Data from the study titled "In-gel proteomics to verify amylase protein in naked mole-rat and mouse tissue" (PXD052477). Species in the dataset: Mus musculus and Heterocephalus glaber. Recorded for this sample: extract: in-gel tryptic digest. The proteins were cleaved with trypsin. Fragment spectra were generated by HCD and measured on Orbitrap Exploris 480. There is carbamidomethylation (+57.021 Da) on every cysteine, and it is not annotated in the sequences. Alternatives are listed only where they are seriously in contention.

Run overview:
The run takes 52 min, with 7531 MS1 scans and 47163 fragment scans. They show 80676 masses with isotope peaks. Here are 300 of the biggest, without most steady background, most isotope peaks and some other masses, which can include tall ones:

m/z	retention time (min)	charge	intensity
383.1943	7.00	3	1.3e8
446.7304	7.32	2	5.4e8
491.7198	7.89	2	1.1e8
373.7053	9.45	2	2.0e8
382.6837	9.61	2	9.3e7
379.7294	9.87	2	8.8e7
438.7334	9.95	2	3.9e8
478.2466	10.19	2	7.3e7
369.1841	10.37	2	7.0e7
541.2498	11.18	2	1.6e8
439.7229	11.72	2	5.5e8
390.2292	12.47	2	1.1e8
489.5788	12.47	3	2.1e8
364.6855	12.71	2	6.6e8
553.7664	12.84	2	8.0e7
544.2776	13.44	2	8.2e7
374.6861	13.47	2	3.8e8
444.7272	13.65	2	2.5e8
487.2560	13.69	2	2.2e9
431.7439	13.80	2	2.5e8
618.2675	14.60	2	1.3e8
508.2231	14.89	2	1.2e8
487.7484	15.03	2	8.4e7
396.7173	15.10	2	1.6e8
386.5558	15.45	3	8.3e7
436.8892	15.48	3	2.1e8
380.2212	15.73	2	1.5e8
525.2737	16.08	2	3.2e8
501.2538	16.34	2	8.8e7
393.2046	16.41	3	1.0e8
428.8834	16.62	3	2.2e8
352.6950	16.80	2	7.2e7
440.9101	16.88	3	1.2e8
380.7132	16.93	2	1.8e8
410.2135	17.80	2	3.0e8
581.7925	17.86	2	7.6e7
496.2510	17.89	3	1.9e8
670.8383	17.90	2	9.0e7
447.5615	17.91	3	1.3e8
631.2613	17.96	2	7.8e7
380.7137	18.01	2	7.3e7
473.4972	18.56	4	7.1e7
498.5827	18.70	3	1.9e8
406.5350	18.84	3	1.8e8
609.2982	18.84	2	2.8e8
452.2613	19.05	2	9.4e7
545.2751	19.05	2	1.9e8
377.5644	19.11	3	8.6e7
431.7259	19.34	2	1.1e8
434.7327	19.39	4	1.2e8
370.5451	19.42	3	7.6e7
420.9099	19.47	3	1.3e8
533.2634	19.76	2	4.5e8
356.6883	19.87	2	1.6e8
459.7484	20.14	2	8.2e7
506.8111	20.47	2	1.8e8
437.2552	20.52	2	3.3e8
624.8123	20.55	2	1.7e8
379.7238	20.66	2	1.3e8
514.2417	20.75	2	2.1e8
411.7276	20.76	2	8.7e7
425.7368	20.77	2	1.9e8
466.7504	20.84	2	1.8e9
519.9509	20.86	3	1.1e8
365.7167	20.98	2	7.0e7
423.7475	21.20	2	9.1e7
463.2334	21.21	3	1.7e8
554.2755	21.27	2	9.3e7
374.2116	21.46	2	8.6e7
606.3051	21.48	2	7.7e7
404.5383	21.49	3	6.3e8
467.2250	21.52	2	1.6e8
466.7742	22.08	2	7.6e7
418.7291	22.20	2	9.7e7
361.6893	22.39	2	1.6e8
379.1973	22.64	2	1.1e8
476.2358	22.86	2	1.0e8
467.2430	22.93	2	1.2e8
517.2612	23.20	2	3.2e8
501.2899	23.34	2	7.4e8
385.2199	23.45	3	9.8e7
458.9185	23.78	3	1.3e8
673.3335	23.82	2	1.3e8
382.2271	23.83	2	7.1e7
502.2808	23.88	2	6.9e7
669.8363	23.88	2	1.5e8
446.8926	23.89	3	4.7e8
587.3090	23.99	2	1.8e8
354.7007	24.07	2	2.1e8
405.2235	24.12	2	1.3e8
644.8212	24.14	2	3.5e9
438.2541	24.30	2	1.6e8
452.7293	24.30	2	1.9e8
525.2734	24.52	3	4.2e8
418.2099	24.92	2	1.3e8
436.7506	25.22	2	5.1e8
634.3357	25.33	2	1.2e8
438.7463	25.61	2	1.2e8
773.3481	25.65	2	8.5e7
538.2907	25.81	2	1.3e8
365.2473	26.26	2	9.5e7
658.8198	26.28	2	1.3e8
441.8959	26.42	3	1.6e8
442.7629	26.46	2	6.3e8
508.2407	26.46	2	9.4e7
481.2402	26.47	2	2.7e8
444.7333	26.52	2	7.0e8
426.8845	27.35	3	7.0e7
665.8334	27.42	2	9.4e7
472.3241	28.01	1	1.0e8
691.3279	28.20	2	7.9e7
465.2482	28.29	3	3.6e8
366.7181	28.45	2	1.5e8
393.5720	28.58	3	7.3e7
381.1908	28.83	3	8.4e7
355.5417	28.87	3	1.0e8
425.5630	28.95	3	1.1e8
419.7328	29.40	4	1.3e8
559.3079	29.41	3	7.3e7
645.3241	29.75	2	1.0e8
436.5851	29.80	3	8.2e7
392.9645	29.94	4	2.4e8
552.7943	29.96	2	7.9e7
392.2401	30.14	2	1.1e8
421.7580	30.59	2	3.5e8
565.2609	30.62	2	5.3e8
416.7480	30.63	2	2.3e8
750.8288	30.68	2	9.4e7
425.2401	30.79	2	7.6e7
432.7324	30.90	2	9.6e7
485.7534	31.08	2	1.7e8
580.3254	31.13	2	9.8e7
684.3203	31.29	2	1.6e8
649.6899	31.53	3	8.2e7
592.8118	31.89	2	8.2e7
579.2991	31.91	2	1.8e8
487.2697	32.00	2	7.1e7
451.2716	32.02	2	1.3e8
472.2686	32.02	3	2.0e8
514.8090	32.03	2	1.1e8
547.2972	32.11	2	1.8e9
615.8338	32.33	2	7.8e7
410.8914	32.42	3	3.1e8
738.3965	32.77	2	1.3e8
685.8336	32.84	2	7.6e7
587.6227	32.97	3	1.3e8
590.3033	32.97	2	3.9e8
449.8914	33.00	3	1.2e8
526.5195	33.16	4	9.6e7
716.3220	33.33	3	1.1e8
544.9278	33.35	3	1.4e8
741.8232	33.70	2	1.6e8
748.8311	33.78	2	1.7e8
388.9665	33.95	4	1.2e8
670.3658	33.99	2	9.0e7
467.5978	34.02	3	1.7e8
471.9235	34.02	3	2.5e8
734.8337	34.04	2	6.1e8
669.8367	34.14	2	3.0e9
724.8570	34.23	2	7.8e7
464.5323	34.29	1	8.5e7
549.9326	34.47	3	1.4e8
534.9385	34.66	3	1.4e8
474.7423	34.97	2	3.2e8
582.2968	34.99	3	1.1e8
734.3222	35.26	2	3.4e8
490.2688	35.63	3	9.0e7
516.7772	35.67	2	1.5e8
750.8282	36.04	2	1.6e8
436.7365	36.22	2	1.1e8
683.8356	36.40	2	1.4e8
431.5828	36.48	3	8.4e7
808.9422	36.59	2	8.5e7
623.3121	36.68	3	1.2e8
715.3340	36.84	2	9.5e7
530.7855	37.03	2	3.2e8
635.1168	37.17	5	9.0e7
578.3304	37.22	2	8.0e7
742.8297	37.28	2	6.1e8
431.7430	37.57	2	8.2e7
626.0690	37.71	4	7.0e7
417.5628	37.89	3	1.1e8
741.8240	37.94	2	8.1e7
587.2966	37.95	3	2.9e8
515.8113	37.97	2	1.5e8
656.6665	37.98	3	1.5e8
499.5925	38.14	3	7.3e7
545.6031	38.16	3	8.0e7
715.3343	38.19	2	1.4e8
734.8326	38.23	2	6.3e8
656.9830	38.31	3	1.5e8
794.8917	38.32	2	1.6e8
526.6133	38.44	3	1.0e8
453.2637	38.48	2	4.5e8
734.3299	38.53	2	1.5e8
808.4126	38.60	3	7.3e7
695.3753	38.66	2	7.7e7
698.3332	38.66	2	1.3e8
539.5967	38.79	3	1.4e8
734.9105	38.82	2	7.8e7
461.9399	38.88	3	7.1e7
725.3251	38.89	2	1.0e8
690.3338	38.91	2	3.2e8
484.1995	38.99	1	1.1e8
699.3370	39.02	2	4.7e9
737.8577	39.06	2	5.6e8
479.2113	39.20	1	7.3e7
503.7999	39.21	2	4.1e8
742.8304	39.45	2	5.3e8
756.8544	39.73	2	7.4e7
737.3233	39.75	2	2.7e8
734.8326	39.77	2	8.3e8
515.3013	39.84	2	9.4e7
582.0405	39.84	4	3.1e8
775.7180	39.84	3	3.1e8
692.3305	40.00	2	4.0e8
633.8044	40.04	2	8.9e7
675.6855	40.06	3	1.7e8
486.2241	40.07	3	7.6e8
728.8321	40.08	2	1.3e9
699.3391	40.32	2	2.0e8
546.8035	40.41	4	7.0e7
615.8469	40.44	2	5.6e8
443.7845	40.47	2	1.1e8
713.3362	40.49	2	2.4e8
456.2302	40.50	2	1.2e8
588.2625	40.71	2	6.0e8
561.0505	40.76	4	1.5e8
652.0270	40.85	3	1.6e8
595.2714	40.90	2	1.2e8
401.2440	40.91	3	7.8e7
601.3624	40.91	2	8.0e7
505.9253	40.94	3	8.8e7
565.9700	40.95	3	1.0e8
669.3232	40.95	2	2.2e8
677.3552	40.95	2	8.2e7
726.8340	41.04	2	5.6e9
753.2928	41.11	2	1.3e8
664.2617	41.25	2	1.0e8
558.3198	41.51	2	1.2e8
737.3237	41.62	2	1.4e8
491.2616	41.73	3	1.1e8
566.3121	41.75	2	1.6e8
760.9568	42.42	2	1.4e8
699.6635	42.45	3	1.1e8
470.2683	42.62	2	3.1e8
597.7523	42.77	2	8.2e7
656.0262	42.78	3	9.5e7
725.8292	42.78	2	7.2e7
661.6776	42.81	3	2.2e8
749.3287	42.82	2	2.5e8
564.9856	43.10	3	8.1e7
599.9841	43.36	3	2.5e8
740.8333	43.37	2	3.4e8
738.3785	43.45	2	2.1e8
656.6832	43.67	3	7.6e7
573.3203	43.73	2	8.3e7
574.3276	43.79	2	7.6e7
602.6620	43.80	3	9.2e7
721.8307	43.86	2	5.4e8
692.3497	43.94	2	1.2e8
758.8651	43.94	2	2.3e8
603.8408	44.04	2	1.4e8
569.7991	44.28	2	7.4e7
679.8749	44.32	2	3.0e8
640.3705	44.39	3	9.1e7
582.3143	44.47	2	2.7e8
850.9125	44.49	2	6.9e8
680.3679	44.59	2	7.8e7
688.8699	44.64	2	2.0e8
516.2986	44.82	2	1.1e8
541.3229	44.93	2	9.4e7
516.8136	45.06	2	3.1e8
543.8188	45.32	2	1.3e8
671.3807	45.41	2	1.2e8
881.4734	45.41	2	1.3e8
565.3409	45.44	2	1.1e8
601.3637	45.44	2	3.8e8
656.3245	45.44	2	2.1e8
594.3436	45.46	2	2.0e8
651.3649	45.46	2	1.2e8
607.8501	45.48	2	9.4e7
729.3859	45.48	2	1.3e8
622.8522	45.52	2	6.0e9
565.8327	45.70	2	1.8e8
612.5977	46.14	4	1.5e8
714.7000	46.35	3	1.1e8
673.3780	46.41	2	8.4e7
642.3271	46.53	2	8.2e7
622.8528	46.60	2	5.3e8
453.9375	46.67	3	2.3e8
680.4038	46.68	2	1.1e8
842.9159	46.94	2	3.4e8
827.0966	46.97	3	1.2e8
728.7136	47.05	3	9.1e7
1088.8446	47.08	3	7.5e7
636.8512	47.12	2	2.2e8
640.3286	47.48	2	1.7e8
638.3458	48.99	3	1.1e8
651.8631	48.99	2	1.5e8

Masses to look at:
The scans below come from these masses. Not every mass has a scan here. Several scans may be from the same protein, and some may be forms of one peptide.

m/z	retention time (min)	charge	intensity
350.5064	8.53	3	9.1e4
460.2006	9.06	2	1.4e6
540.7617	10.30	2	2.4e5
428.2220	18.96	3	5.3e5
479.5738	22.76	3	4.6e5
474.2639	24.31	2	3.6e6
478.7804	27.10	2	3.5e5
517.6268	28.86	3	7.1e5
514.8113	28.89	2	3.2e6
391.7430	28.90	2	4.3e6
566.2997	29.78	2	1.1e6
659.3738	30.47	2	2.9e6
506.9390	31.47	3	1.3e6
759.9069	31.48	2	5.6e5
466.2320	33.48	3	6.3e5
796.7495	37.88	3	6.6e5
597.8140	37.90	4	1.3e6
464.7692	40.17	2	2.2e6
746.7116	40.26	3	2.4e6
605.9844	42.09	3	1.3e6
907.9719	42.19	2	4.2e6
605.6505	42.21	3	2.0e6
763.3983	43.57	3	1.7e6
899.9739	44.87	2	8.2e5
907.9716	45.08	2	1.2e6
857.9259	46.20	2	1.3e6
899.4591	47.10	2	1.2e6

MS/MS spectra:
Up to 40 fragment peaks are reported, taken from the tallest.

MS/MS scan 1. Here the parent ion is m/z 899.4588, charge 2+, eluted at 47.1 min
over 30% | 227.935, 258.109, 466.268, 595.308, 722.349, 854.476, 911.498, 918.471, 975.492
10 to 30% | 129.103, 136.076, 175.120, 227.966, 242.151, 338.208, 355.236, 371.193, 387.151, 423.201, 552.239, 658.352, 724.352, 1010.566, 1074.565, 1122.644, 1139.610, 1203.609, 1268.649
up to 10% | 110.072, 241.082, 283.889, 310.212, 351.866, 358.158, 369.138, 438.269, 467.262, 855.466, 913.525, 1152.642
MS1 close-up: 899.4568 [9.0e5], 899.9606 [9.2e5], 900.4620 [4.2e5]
Fragment matches:
  175.120 y1+ +R
  423.201 y3+ +TM(ox)
  552.239 y4+ +E
  722.349 y6+ +GL
  918.471 y8+ +PV
  975.492 y9+ +G
  1074.565 y10+ +V
  1203.609 y11+ +E
  338.208 b3+ +(pyro)-QLL
  466.268 b4+ +Q
  595.308 b5+ +E
  724.352 b6+ +E
  658.352 y6-CH4SO+
  854.476 y8-CH4SO+
  911.498 y9-CH4SO+
  1010.566 y10-CH4SO+
  1139.610 y11-CH4SO+
  1268.649 y12-CH4SO+
  310.212 a3+
  438.269 a4+
  242.151 int(LQ)
  258.109 int(QE)
  355.236 int(LLQ)
  358.158 int(EEV)
  369.138 int(QEE-H2O)
  371.193 int(LQE)
  387.151 int(QEE)
Proposed sequence: (pyro)-QLLQEEVGPVGLETM(ox)R (99%)
From: Probable D-lactate dehydrogenase, mitochondrial (LDHD, A0A0N8EUS0, Heterocephalus glaber)

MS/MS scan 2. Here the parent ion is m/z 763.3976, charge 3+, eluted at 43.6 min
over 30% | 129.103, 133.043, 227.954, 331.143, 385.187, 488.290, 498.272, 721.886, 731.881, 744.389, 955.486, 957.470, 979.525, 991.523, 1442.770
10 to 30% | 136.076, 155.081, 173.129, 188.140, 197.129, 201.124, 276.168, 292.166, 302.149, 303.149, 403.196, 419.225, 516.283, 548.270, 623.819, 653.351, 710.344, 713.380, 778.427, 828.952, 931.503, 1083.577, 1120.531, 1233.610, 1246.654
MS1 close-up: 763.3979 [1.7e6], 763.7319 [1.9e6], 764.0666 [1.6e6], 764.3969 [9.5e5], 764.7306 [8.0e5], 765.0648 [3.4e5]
Fragment matches:
  419.225 y5+
  548.270 y6+ +E
  744.389 y8+ +PV
  955.486 y10+ +PN
  1083.577 y11+ +K
  1246.654 y12+ +Y
  623.819 y12++
  1442.770 y14+ +PV
  721.886 y14++
  778.427 y15++ +L
  828.952 y16++ +T
  979.525 y19++ +PGF
  653.351 y19+++
  331.143 b3+ +LGC
  129.103 y1-H2O+
  713.380 y14-NH3++
  303.149 a3+
  155.081 int(PG)
  197.129 int(PV)
  292.166 int(YK)
  302.149 int(PGF)
  403.196 int(PGFT)
  488.290 int(PVYK)
  516.283 int(PGFTL)
  133.043 C(cam) immonium
  136.076 Y immonium
Proposed sequence: LGCPGFTLPVYKPNPVEGGASK (90%)
From: Glutamate--cysteine ligase (Gclc, A0A0A7HV47, Heterocephalus glaber)

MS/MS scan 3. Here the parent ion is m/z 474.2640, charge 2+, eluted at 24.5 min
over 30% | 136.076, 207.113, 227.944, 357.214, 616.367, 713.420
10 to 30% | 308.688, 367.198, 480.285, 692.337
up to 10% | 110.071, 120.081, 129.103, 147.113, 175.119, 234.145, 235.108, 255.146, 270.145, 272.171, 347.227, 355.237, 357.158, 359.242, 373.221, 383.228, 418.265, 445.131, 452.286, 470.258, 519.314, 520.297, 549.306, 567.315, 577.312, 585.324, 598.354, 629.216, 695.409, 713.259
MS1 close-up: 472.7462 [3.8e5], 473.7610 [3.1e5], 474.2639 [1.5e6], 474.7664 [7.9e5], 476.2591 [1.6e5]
Fragment matches:
  147.113 y1+ +K
  234.145 y2+ +S
  347.227 y3+ +L
  418.265 y4+ +A
  519.314 y5+ +T
  616.367 y6+ +P
  308.688 y6++
  713.420 y7+ +P
  357.214 y7++
  235.108 b2+ +AY
  129.103 y1-H2O+
  598.354 y6-H2O+
  695.409 y7-H2O+
  207.113 a2+
  270.145 int(PTA)
  367.198 int(PPTA)
  383.228 int(PTAL)
  470.258 int(PTALS)
  480.285 int(PPTAL)
  567.315 int(PPTALS)
  136.076 Y immonium
Proposed sequence: AYPPTALSK (99%)
From: NAD(P)H-hydrate epimerase (Naxe, A0AAX6QA99, Heterocephalus glaber)

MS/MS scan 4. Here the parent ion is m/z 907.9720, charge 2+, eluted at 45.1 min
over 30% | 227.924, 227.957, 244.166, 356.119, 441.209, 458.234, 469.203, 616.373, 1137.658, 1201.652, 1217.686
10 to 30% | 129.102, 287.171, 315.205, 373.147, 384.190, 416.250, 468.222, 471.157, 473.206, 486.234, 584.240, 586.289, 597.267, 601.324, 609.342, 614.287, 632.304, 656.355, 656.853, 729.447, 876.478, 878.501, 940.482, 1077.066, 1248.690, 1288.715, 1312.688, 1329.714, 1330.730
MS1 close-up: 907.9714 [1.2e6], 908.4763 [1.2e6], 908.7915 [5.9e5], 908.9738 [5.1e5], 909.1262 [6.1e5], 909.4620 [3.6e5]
Fragment matches:
  244.166 y2+ +PK
  315.205 y3+ +A
  416.250 y4+ +T
  616.373 y6+ +SL
  729.447 y7+ +I
  1201.652 y11+
  601.324 y11++
  1329.714 y12+ +Q
  373.147 b5+
  486.234 b6+ +I
  614.287 b7+ +Q
  129.102 y1-H2O+
  1137.658 y11-CH4SO+
  1312.688 y12-NH3+
  656.355 y12-H2O++
  656.853 y12-NH3++
  356.119 b5-NH3+
  468.222 b6-H2O+
  469.203 b6-NH3+
  597.267 b7-NH3+
  458.234 a6+
  473.206 int(PDM(ox)L)
  586.289 int(PDM(ox)LI)
Proposed sequence: GNSGGIQPDM(ox)LISLTAPK (90%)
From: NAD(P)H-hydrate epimerase (Naxe, A0AAX6QA99, Heterocephalus glaber)

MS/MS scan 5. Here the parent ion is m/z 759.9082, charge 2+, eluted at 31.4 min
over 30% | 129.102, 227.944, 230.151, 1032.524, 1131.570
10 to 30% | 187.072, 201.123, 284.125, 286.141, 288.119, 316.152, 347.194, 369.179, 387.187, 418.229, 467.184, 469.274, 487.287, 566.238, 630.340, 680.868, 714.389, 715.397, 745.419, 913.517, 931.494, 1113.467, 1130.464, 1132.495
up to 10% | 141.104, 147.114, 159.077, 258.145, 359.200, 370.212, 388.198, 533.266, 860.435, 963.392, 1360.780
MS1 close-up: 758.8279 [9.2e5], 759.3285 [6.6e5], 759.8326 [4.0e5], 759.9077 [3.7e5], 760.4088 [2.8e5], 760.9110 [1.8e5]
Fragment matches:
  147.114 y1+ +K
  347.194 y3+ +AE
  418.229 y4+ +A
  533.266 y5+ +D
  745.419 y7+ +VI
  860.435 y8+ +D
  1032.524 y10+ +TA
  1131.570 y11+ +V
  630.340 y12++ +K
  680.868 y13++ +T
  159.077 b2+ +SA
  487.287 b5+ +TKV
  129.102 y1-H2O+
  258.145 y2-H2O+
  370.212 b4-H2O+
  469.274 b5-H2O+
  286.141 int(ADV)
  288.119 int(TAD)
  387.187 int(VTAD)
Proposed sequence: SATKVTADVIDAAEK (99%)
From: D-3-phosphoglycerate dehydrogenase (PHGDH, G5BV17, Heterocephalus glaber)

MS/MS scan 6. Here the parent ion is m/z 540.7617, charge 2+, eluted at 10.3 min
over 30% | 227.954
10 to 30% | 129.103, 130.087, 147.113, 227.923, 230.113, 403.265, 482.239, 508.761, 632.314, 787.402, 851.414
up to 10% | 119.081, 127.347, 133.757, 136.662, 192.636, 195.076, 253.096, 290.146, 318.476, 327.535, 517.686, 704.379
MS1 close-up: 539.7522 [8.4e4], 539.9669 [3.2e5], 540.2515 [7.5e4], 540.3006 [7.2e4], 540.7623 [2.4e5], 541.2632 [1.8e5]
Fragment matches:
  147.113 y1+ +K
  403.265 y3+ +KQ
  704.379 y5+ +WD
  851.414 y6+ +M(ox)
  230.113 b2+ +TQ
  129.103 y1-H2O+
  130.087 y1-NH3+
  508.761 precursor-CH4SO++
Proposed sequence: TQM(ox)WDKQK (99%)
From: Transmembrane emp24 domain-containing protein 4 (Tmed4, Q8R1V4, Mus musculus)

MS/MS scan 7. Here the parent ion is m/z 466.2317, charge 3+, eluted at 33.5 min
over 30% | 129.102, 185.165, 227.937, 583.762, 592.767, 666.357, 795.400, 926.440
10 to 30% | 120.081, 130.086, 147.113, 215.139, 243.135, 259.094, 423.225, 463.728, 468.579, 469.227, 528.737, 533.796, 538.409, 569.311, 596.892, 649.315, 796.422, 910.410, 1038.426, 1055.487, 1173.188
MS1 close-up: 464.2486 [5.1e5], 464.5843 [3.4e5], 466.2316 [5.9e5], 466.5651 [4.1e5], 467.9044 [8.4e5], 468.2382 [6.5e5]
Fragment matches:
  147.113 y1+ +K
  423.225 y3+ +FE
  666.357 y5+ +SR
  795.400 y6+ +E
  926.440 y7+ +M
  463.728 y7++
  1055.487 y8+ +E
  592.767 y9++ +E
  649.315 y10++ +L
  129.102 y1-H2O+
  130.086 y1-NH3+
  583.762 y9-H2O++
  185.165 a2+
  215.139 int(LE-CO)
  243.135 int(LE)
  259.094 int(EE)
  120.081 F immonium
Proposed sequence: VLEEMESRFEK (99%)
From: Protein lin-7 homolog C (Lin7c, O88952, Mus musculus)

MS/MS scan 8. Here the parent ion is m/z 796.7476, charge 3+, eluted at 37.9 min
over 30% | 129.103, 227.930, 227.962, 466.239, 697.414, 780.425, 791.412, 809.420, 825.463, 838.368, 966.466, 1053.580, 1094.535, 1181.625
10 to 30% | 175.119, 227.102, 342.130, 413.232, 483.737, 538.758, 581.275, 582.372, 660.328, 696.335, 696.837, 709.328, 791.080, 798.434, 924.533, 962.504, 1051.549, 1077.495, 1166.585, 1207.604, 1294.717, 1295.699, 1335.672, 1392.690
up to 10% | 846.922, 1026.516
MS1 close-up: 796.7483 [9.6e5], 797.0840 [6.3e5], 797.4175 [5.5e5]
Fragment matches:
  175.119 y1+ +R
  466.239 y3+ +YQ
  581.275 y4+ +D
  709.328 y5+ +Q
  838.368 y6+ +E
  966.466 y7+ +K
  483.737 y7++
  1094.535 y8+ +Q
  1207.604 y9+ +I
  1335.672 y10+ +Q
  582.372 b5+
  825.463 b7+ +DQ
  413.232 b7++
  924.533 b8+ +V
  1053.580 b9+ +E
  1181.625 b10+ +Q
  1294.717 b11+ +I
  1077.495 y8-NH3+
  538.758 y8-H2O++
  791.080 precursor-NH3+++
Proposed sequence: ARQLLDQVEQIQKEQDYQR (99%)
From: Transmembrane emp24 domain-containing protein 4 (Tmed4, Q8R1V4, Mus musculus)

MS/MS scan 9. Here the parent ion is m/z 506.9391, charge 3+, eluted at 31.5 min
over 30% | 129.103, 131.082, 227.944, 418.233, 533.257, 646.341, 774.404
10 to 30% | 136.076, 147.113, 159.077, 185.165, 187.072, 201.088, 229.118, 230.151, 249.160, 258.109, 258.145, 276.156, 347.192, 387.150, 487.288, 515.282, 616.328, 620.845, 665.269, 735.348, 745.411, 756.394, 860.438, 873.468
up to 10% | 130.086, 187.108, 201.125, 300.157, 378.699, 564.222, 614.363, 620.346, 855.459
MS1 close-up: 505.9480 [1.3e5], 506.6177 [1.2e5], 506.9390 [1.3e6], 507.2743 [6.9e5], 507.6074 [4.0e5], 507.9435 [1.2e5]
Same neutral mass as scan 5, in a different charge state and at about the same time. Recurring here: scan 5's b2+, b5+, y1+, y3+, y4+, y5+, y7+ and y8+.
Fragment matches:
  147.113 y1+ +K
  276.156 y2+ +E
  347.192 y3+ +A
  418.233 y4+ +A
  533.257 y5+ +D
  646.341 y6+ +I
  745.411 y7+ +V
  860.438 y8+ +D
  159.077 b2+ +SA
  487.288 b5+ +TKV
  774.404 b8+ +TAD
  873.468 b9+ +V
  129.103 y1-H2O+
  130.086 y1-NH3+
  258.145 y2-H2O+
  756.394 b8-H2O+
  378.699 b8-H2O++
  855.459 b9-H2O+
  131.082 a2+
  187.072 int(AD)
  201.088 int(AE)
  201.125 int(VT)
  229.118 int(ID)
  230.151 int(TK)
  258.109 int(DAA)
  300.157 int(IDA)
  387.150 int(DAAE)
Proposed sequence: SATKVTADVIDAAEK (99%)
From: D-3-phosphoglycerate dehydrogenase (PHGDH, G5BV17, Heterocephalus glaber)

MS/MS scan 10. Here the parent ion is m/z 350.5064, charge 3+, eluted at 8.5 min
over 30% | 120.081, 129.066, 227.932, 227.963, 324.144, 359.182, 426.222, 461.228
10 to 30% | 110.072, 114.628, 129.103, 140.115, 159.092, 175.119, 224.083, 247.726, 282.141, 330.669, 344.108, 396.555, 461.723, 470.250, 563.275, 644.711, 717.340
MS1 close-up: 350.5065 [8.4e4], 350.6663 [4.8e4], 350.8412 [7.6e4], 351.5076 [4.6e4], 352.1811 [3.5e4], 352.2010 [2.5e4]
Fragment matches:
  175.119 y1+ +R
  426.222 y3+ +HN
  563.275 y4+ +H
  282.141 y4++
  330.669 y5++ +P
  717.340 y6+ +G
  359.182 y6++
  461.228 y8++ +GF
  129.066 b2+ +GA
  110.072 H immonium
  120.081 F immonium
Proposed sequence: GAGFGPHHNR (99%)
From: OCIA domain-containing protein 2 isoform 2 (OCIAD2, A0A0P6K1Q7, Heterocephalus glaber)

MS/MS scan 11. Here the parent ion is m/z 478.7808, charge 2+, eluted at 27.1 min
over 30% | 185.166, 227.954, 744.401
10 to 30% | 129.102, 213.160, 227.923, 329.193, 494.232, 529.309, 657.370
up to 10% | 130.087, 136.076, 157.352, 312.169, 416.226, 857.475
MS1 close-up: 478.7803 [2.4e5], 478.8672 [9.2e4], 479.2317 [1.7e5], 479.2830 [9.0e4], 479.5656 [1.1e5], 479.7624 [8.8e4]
Fragment matches:
  329.193 y3+ +PGR
  416.226 y4+ +S
  529.309 y5+ +L
  657.370 y7+ +GA
  744.401 y8+ +S
  857.475 y9+ +L
  213.160 b2+ +VL
  312.169 y3-NH3+
  185.166 a2+
Proposed sequence: VLSGALSPGR (99%)
From: Methylmalonic aciduria type A homolog, mitochondrial (Mmaa, Q8C7H1, Mus musculus)

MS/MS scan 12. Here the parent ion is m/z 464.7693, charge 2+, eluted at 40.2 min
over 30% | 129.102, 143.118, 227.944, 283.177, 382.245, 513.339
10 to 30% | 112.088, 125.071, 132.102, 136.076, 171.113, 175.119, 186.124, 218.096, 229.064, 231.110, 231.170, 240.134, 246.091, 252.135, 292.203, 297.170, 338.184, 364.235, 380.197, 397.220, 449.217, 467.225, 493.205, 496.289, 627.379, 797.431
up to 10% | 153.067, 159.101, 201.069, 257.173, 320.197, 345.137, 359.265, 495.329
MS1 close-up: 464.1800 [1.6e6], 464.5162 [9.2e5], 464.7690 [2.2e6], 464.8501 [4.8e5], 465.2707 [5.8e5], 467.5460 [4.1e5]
Fragment matches:
  132.102 y1+ +L
  231.170 y2+ +V
  359.265 y3+ +K
  513.339 y5+ +PG
  257.173 y5++
  627.379 y6+ +N
  171.113 b2+ +GL
  797.431 b8+
  143.118 a2+
  283.177 int(PGK)
  382.245 int(PGKV)
  397.220 int(NPGK)
Proposed sequence: GLMNPGKVL (99%)
From: Probable D-lactate dehydrogenase, mitochondrial (LDHD, A0A0N8EUS0, Heterocephalus glaber)

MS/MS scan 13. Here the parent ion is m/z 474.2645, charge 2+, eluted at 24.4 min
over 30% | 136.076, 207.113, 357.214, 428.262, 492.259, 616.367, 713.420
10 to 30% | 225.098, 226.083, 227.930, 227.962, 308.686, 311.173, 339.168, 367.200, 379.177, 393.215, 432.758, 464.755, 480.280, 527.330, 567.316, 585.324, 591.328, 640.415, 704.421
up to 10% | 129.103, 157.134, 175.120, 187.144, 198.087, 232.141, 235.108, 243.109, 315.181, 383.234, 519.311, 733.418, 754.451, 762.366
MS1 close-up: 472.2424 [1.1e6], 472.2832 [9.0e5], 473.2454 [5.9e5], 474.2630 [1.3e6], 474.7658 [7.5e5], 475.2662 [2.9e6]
The same precursor as scan 3 and at about the same time. Shared peaks include scan 3's b2+, y5+, y6+, y6++, y7+ and y7++.
Fragment matches:
  519.311 y5+
  616.367 y6+ +P
  308.686 y6++
  713.420 y7+ +P
  357.214 y7++
  235.108 b2+ +AY
  129.103 y1-H2O+
  207.113 a2+
  367.200 int(PPTA)
  480.280 int(PPTAL)
  567.316 int(PPTALS)
  136.076 Y immonium
Proposed sequence: AYPPTALSK (90%)
From: NAD(P)H-hydrate epimerase (Naxe, A0AAX6QA99, Heterocephalus glaber)

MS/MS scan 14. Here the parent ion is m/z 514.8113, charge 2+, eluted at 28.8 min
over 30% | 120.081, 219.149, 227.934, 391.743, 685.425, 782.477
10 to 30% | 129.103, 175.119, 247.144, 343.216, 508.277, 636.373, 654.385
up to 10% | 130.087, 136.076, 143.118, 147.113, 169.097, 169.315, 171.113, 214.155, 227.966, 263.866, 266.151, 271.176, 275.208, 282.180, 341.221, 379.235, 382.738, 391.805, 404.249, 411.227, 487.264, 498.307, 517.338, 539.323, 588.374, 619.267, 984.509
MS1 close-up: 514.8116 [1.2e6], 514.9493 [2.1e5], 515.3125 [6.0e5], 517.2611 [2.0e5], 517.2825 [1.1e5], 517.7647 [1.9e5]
Fragment matches:
  147.113 y1+ +K
  275.208 y2+ +K
  404.249 y3+ +E
  517.338 y4+ +L
  588.374 y5+ +A
  685.425 y6+ +P
  343.216 y6++
  782.477 y7+ +P
  391.743 y7++
  247.144 b2+ +FV
  129.103 y1-H2O+
  130.087 y1-NH3+
  382.738 y7-H2O++
  219.149 a2+
  169.097 int(PA)
  266.151 int(PPA)
  282.180 int(PAL)
  379.235 int(PPAL)
  411.227 int(PALE)
  508.277 int(PPALE)
  539.323 int(PALEK)
  636.373 int(PPALEK)
  120.081 F immonium
Proposed sequence: FVPPALEKK (99%)
From: NAD(P)H-hydrate epimerase (Naxe, A0AAX6QA99, Heterocephalus glaber)

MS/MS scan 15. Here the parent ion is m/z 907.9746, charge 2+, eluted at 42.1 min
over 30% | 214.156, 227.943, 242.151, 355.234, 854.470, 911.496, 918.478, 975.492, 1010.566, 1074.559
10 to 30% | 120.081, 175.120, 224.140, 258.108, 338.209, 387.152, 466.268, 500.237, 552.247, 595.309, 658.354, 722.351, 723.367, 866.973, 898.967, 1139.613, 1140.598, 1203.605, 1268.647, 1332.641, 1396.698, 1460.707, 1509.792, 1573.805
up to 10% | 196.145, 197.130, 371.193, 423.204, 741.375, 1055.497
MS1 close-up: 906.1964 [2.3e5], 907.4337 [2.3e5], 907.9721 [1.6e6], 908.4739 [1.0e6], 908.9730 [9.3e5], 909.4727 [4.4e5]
Relative to scan 1, this peptide measures about 17.03 Da heavier. Shared peaks include that scan's y1+, y3+, y4+, y6+, y8+, y9+, y10+ and y11+. Shifted by that mass: scan 1's b3+ to 355.234, b6+ to 741.375.
Fragment matches:
  175.120 y1+ +R
  423.204 y3+ +TM(ox)
  552.247 y4+ +E
  722.351 y6+ +GL
  918.478 y8+ +PV
  975.492 y9+ +G
  1074.559 y10+ +V
  1203.605 y11+ +E
  1332.641 y12+ +E
  1460.707 y13+ +Q
  1573.805 y14+ +L
  242.151 b2+ +QL
  355.234 b3+ +L
  741.375 b6+ +QEE
  658.354 y6-CH4SO+
  854.470 y8-CH4SO+
  911.496 y9-CH4SO+
  1010.566 y10-CH4SO+
  1139.613 y11-CH4SO+
  1268.647 y12-CH4SO+
  1509.792 y14-CH4SO+
  224.140 b2-H2O+
  338.209 b3-NH3+
  466.268 b4-NH3+
  595.309 b5-NH3+
  723.367 b6-H2O+
  214.156 a2+
  898.967 precursor-H2O++
  197.130 int(PV)
  258.108 int(QE)
  371.193 int(LQE)
  387.152 int(QEE)
  500.237 int(LQEE)
Proposed sequence: QLLQEEVGPVGLETM(ox)R (99%)
From: Probable D-lactate dehydrogenase, mitochondrial (LDHD, A0A0N8EUS0, Heterocephalus glaber)

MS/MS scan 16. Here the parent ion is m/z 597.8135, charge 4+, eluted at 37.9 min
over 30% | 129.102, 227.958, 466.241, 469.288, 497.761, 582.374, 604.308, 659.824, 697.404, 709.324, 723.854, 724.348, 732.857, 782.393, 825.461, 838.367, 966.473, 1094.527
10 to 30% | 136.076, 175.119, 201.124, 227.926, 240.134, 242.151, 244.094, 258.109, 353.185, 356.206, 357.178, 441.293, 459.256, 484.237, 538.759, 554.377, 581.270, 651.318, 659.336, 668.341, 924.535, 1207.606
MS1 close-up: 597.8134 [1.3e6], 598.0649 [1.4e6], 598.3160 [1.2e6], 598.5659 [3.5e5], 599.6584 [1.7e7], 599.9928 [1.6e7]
Same neutral mass as scan 8, in a different charge state and at about the same time. The peaks in common include that scan's y1+, y3+, y4+, y5+, y6+, y7+, y8+ and y9+.
Fragment matches:
  175.119 y1+ +R
  466.241 y3+ +YQ
  581.270 y4+ +D
  709.324 y5+ +Q
  838.367 y6+ +E
  966.473 y7+ +K
  1094.527 y8+ +Q
  1207.606 y9+ +I
  604.308 y9++
  668.341 y10++ +Q
  732.857 y11++ +E
  782.393 y12++ +V
  356.206 b3+ +ARQ
  469.288 b4+ +L
  582.374 b5+ +L
  697.404 b6+ +D
  825.461 b7+ +Q
  924.535 b8+ +V
  538.759 y8-H2O++
  659.336 y10-H2O++
  659.824 y10-NH3++
  723.854 y11-H2O++
  724.348 y11-NH3++
  441.293 a4+
  554.377 a5+
  242.151 int(QL)
  244.094 int(DQ)
  258.109 int(EQ)
  357.178 int(LDQ)
  136.076 Y immonium
Proposed sequence: ARQLLDQVEQIQKEQDYQR (99%)
From: Transmembrane emp24 domain-containing protein 4 (Tmed4, Q8R1V4, Mus musculus)

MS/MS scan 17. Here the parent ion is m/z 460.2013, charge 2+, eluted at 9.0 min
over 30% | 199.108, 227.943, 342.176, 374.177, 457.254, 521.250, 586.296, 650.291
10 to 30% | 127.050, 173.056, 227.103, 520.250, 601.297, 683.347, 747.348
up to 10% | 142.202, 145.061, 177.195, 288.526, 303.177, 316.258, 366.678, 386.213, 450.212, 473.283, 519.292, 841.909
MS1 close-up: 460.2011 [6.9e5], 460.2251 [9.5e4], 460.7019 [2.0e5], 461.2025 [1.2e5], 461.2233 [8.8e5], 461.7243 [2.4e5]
Fragment matches:
  303.177 y3+ +AGR
  450.212 y4+ +M(ox)
  521.250 y5+ +A
  650.291 y6+ +E
  747.348 y7+ +P
  374.177 y7++
  173.056 b2+ +GD
  386.213 y4-CH4SO+
  457.254 y5-CH4SO+
  586.296 y6-CH4SO+
  683.347 y7-CH4SO+
  342.176 y7-CH4SO++
  145.061 a2+
  199.108 int(PE-CO)
  227.103 int(PE)
Proposed sequence: GDPEAM(ox)AGR (99%)
From: NAD(P)H-hydrate epimerase (Naxe, A0AAX6QA99, Heterocephalus glaber)

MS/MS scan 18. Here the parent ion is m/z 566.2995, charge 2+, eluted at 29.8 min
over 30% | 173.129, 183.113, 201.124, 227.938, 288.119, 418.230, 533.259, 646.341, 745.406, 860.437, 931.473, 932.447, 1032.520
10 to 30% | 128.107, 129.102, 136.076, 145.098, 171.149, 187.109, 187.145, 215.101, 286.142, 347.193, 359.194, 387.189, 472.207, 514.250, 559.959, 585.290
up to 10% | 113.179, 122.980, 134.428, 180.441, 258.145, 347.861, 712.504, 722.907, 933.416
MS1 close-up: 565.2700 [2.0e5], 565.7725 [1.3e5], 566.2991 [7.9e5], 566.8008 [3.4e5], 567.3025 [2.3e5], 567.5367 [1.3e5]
Compared with scan 9, the neutral mass is about 387.21 Da lighter. Recurring here: that scan's y3+, y4+, y5+, y6+, y7+ and y8+. Moved by the same mass: that scan's b8+ to 387.189 (b4+ here).
Fragment matches:
  347.193 y3+ +AEK
  418.230 y4+ +A
  533.259 y5+ +D
  646.341 y6+ +I
  745.406 y7+ +V
  860.437 y8+ +D
  931.473 y9+ +A
  1032.520 y10+ +T
  201.124 b2+ +VT
  387.189 b4+ +AD
  129.102 y1-H2O+
  258.145 y2-H2O+
  183.113 b2-H2O+
  173.129 a2+
  359.194 a4+
  187.109 int(DV-CO)
  215.101 int(DV)
  286.142 int(ADV)
  288.119 int(TAD)
Proposed sequence: VTADVIDAAEK (99%)
From: D-3-phosphoglycerate dehydrogenase (PHGDH, G5BV17, Heterocephalus glaber)

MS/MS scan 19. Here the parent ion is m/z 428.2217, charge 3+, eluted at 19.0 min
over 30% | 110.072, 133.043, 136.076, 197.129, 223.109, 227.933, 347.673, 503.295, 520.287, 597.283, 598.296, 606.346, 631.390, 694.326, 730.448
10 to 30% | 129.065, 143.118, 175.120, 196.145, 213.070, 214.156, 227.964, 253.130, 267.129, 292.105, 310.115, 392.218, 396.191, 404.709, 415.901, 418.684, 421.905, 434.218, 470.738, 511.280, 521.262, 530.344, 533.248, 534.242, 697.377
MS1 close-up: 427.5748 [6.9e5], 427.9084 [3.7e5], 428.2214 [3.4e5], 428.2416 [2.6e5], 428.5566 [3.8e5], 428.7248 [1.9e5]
Fragment matches:
  175.120 y1+ +R
  511.280 y4+ +HQA
  598.296 y5+ +S
  697.377 y6+ +V
  470.738 y8++ +DQ
  521.262 y9++ +T
  129.065 b2+ +AG
  404.709 y7-NH3++
  214.156 a3+
  110.072 H immonium
Proposed sequence: AGLTDQVSHQAR (99%)
From: Atlastin-2 isoform 2 (ATL2, A0A0N8EUR6, Heterocephalus glaber)

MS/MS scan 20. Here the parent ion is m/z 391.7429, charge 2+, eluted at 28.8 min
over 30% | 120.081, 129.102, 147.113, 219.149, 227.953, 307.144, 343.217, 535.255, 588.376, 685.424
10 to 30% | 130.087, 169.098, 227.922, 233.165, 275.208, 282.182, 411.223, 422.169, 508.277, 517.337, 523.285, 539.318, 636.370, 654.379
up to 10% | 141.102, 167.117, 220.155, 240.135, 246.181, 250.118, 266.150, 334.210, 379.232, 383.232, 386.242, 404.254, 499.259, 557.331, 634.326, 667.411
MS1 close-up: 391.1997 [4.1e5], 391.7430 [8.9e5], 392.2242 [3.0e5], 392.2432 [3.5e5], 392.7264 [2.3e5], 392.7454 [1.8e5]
Compared with scan 14, the neutral mass is about 246.14 Da lighter. The two peak together, so the shorter may have broken off the longer in the ion source. Recurring here: that scan's y1+, y2+, y3+, y4+, y5+, y6+ and y6++.
Fragment matches:
  147.113 y1+ +K
  275.208 y2+ +K
  404.254 y3+ +E
  517.337 y4+ +L
  588.376 y5+ +A
  685.424 y6+ +P
  343.217 y6++
  266.150 b3+ +PPA
  379.232 b4+ +L
  508.277 b5+ +E
  636.370 b6+ +K
  129.102 y1-H2O+
  130.087 y1-NH3+
  386.242 y3-H2O+
  667.411 y6-H2O+
  334.210 y6-H2O++
  167.117 a2+
  383.232 precursor-NH3++
  141.102 int(PA-CO)
  169.098 int(PA)
  282.182 int(PAL)
  411.223 int(PALE)
  539.318 int(PALEK)
Proposed sequence: PPALEKK (99%)
From: NAD(P)H-hydrate epimerase (Naxe, A0AAX6QA99, Heterocephalus glaber)

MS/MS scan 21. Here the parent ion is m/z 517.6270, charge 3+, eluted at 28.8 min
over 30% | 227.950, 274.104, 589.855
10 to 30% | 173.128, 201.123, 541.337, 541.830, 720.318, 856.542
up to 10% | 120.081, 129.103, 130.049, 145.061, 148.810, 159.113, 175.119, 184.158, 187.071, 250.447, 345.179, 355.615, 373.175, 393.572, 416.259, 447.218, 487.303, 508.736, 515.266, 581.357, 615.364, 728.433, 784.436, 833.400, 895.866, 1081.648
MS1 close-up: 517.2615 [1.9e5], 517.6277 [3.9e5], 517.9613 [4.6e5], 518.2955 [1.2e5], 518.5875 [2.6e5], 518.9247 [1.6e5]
Fragment matches:
  175.119 y1+ +R
  416.259 y3+ +LQ
  487.303 y4+ +A
  615.364 y5+ +Q
  728.433 y6+ +L
  856.542 y7+ +K
  1081.648 y9+ +PQ
  541.337 y9++
  589.855 y10++ +P
  145.061 b2+ +SG
  274.104 b3+ +E
  373.175 b4+ +V
  345.179 a4+
  187.071 int(GE)
Proposed sequence: SGEVPPQKLQALQR (99%)
From: Protein lin-7 homolog C (Lin7c, O88952, Mus musculus)

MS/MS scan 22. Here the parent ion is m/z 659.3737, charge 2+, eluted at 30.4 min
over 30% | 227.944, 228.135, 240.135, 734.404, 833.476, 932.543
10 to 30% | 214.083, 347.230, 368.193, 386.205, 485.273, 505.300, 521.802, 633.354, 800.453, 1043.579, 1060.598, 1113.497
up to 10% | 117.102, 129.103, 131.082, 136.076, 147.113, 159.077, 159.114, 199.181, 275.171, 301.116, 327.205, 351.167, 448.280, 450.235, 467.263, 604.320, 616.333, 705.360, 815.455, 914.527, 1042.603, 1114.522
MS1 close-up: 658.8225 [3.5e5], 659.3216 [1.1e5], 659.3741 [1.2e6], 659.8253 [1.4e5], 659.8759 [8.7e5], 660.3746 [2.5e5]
Fragment matches:
  147.113 y1+ +K
  347.230 y3+ +SL
  448.280 y4+ +T
  505.300 y5+ +G
  633.354 y6+ +Q
  734.404 y7+ +T
  833.476 y8+ +V
  932.543 y9+ +V
  1060.598 y10+ +Q
  159.077 b2+ +GT
  386.205 b4+ +VQ
  485.273 b5+ +V
  129.103 y1-H2O+
  616.333 y6-NH3+
  914.527 y9-H2O+
  1043.579 y10-NH3+
  521.802 y10-H2O++
  240.135 b3-H2O+
  368.193 b4-H2O+
  467.263 b5-H2O+
  131.082 a2+
  228.135 int(VQ)
  327.205 int(VQV)
Proposed sequence: GTVQVVTQGTSLK (99%)
From: D-3-phosphoglycerate dehydrogenase (PHGDH, G5BV17, Heterocephalus glaber)

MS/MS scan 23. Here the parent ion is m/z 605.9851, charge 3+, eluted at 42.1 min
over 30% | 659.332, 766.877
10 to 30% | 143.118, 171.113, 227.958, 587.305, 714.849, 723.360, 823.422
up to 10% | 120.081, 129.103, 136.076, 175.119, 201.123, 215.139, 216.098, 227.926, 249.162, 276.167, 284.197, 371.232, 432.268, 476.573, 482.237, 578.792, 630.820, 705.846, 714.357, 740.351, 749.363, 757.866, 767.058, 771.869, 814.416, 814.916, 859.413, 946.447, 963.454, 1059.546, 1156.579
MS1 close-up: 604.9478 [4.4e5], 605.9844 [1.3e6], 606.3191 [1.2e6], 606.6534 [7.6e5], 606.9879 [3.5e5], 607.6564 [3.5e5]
Fragment matches:
  175.119 y1+ +R
  432.268 y3+ +TR
  482.237 y7++
  587.305 y9++ +PL
  630.820 y10++ +S
  659.332 y11++ +G
  723.360 y12++ +Q
  766.877 y13++ +S
  823.422 y14++ +L
  171.113 b2+ +GL
  284.197 b3+ +L
  371.232 b4+ +S
  859.413 y6-NH3+
  946.447 y7-NH3+
  1156.579 y9-NH3+
  578.792 y9-NH3++
  714.357 y12-H2O++
  714.849 y12-NH3++
  757.866 y13-H2O++
  814.416 y14-H2O++
  143.118 a2+
  201.123 int(LS)
  216.098 int(SQ)
  814.916 y14-H2O++ isotope
Proposed sequence: GLLSQGSPLSWEETRR (99%)
From: Glutamate--cysteine ligase (Gclc, A0A0A7HV47, Heterocephalus glaber)

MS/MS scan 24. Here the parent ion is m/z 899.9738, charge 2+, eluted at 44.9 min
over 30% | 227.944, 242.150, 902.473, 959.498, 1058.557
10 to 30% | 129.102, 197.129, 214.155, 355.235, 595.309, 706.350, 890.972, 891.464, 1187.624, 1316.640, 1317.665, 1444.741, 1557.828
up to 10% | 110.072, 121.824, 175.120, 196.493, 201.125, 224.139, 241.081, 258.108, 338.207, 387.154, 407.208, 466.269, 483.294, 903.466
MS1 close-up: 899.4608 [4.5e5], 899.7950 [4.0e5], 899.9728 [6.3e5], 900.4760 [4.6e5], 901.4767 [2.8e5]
Against scan 15, the neutral mass is about 16.00 Da lighter. The peaks in common include that scan's b2+, b3+ and y1+. Shifted by that mass: scan 15's y3+ to 407.208, y6+ to 706.350, y8+ to 902.473, y9+ to 959.498, y10+ to 1058.557.
Fragment matches:
  175.120 y1+ +R
  407.208 y3+ +TM
  706.350 y6+ +GLE
  902.473 y8+ +PV
  959.498 y9+ +G
  1058.557 y10+ +V
  1187.624 y11+ +E
  1316.640 y12+ +E
  242.150 b2+ +QL
  355.235 b3+ +L
  483.294 b4+ +Q
  224.139 b2-H2O+
  338.207 b3-NH3+
  466.269 b4-NH3+
  595.309 b5-NH3+
  214.155 a2+
  890.972 precursor-H2O++
  891.464 precursor-NH3++
  197.129 int(PV)
  258.108 int(QE)
  387.154 int(QEE)
Proposed sequence: QLLQEEVGPVGLETMR (99%)
From: Probable D-lactate dehydrogenase, mitochondrial (LDHD, A0A0N8EUS0, Heterocephalus glaber)

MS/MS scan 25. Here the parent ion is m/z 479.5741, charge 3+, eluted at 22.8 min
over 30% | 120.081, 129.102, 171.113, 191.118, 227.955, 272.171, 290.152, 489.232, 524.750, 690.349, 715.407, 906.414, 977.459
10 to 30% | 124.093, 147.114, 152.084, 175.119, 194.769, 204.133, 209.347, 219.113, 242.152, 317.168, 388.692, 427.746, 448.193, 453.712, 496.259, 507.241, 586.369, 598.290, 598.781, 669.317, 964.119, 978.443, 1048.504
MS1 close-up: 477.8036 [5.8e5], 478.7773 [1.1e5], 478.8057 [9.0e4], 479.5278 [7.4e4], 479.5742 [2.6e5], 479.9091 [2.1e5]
Fragment matches:
  175.119 y1+ +R
  272.171 y2+ +P
  496.259 y4+ +SH
  317.168 y5++ +H
  690.349 y6+ +G
  906.414 y8+ +SE
  453.712 y8++
  977.459 y9+ +A
  489.232 y9++
  1048.504 y10+ +A
  524.750 y10++
  598.290 y11++ +F
  669.317 y13++ +AA
  171.113 b2+ +VA
  242.152 b3+ +A
  191.118 int(AF-CO)
  219.113 int(AF)
  290.152 int(AAF)
  120.081 F immonium
Proposed sequence: VAAFAASEGHSHPR (99%)
From: Protein lin-7 homolog C (Lin7c, O88952, Mus musculus) (or a close relative)

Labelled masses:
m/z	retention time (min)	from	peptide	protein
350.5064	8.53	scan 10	GAGFGPHHNR	OCIAD2
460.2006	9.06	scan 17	GDPEAM(ox)AGR	Naxe
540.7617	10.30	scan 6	TQM(ox)WDKQK	Tmed4
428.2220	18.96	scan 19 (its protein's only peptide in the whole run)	AGLTDQVSHQAR	ATL2 (rests on one peptide)
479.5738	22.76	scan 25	VAAFAASEGHSHPR	Lin7c (or a close relative)
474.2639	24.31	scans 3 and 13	AYPPTALSK	Naxe
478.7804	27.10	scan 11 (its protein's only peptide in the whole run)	VLSGALSPGR	Mmaa (rests on one peptide)
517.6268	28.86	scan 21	SGEVPPQKLQALQR	Lin7c
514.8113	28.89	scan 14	FVPPALEKK	Naxe
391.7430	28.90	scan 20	PPALEKK	Naxe
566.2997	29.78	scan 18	VTADVIDAAEK	PHGDH
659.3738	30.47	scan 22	GTVQVVTQGTSLK	PHGDH
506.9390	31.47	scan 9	SATKVTADVIDAAEK	PHGDH
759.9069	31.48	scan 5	SATKVTADVIDAAEK	PHGDH
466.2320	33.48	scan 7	VLEEMESRFEK	Lin7c
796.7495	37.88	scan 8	ARQLLDQVEQIQKEQDYQR	Tmed4
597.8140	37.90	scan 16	ARQLLDQVEQIQKEQDYQR	Tmed4
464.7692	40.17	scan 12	GLMNPGKVL	LDHD
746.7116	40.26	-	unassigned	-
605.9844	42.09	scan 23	GLLSQGSPLSWEETRR	Gclc
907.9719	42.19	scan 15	QLLQEEVGPVGLETM(ox)R	LDHD
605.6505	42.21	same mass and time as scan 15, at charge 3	QLLQEEVGPVGLETM(ox)R	LDHD
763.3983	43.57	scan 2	LGCPGFTLPVYKPNPVEGGASK	Gclc
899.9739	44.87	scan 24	QLLQEEVGPVGLETMR	LDHD
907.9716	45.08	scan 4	GNSGGIQPDM(ox)LISLTAPK	Naxe
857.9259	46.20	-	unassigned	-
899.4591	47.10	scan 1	(pyro)-QLLQEEVGPVGLETM(ox)R	LDHD

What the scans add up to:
- Scans 1, 12, 15 and 24: 2 peptides of Probable D-lactate dehydrogenase, mitochondrial (LDHD, A0A0N8EUS0, Heterocephalus glaber). These scans cover residues 451-466 and 476-484 of its 484 residues.
- Scans 2 and 23: 2 peptides of Glutamate--cysteine ligase (Gclc, A0A0A7HV47, Heterocephalus glaber). These scans cover residues 2-17 and 150-171 of its 640 residues.
- Scans 3, 4, 13, 14, 17 and 20: 5 peptides of NAD(P)H-hydrate epimerase (Naxe, A0AAX6QA99, Heterocephalus glaber). These scans cover residues 47-55, 98-106, 228-245 and 262-270 of its 288 residues.
- Scans 5, 9, 18 and 22: 3 peptides of D-3-phosphoglycerate dehydrogenase (PHGDH, G5BV17, Heterocephalus glaber). These scans cover residues 55-69 and 352-364 of its 533 residues.
- Scans 6, 8 and 16: 2 peptides of Transmembrane emp24 domain-containing protein 4 (Tmed4, Q8R1V4, Mus musculus). These scans cover residues 58-65 and 160-178 of its 227 residues.
- Scans 7, 21 and 25: 3 peptides of Protein lin-7 homolog C (Lin7c, O88952, Mus musculus). These scans cover residues 27-40, 79-92 and 177-187 of its 197 residues. 1 of the peptides could also come from a close relative.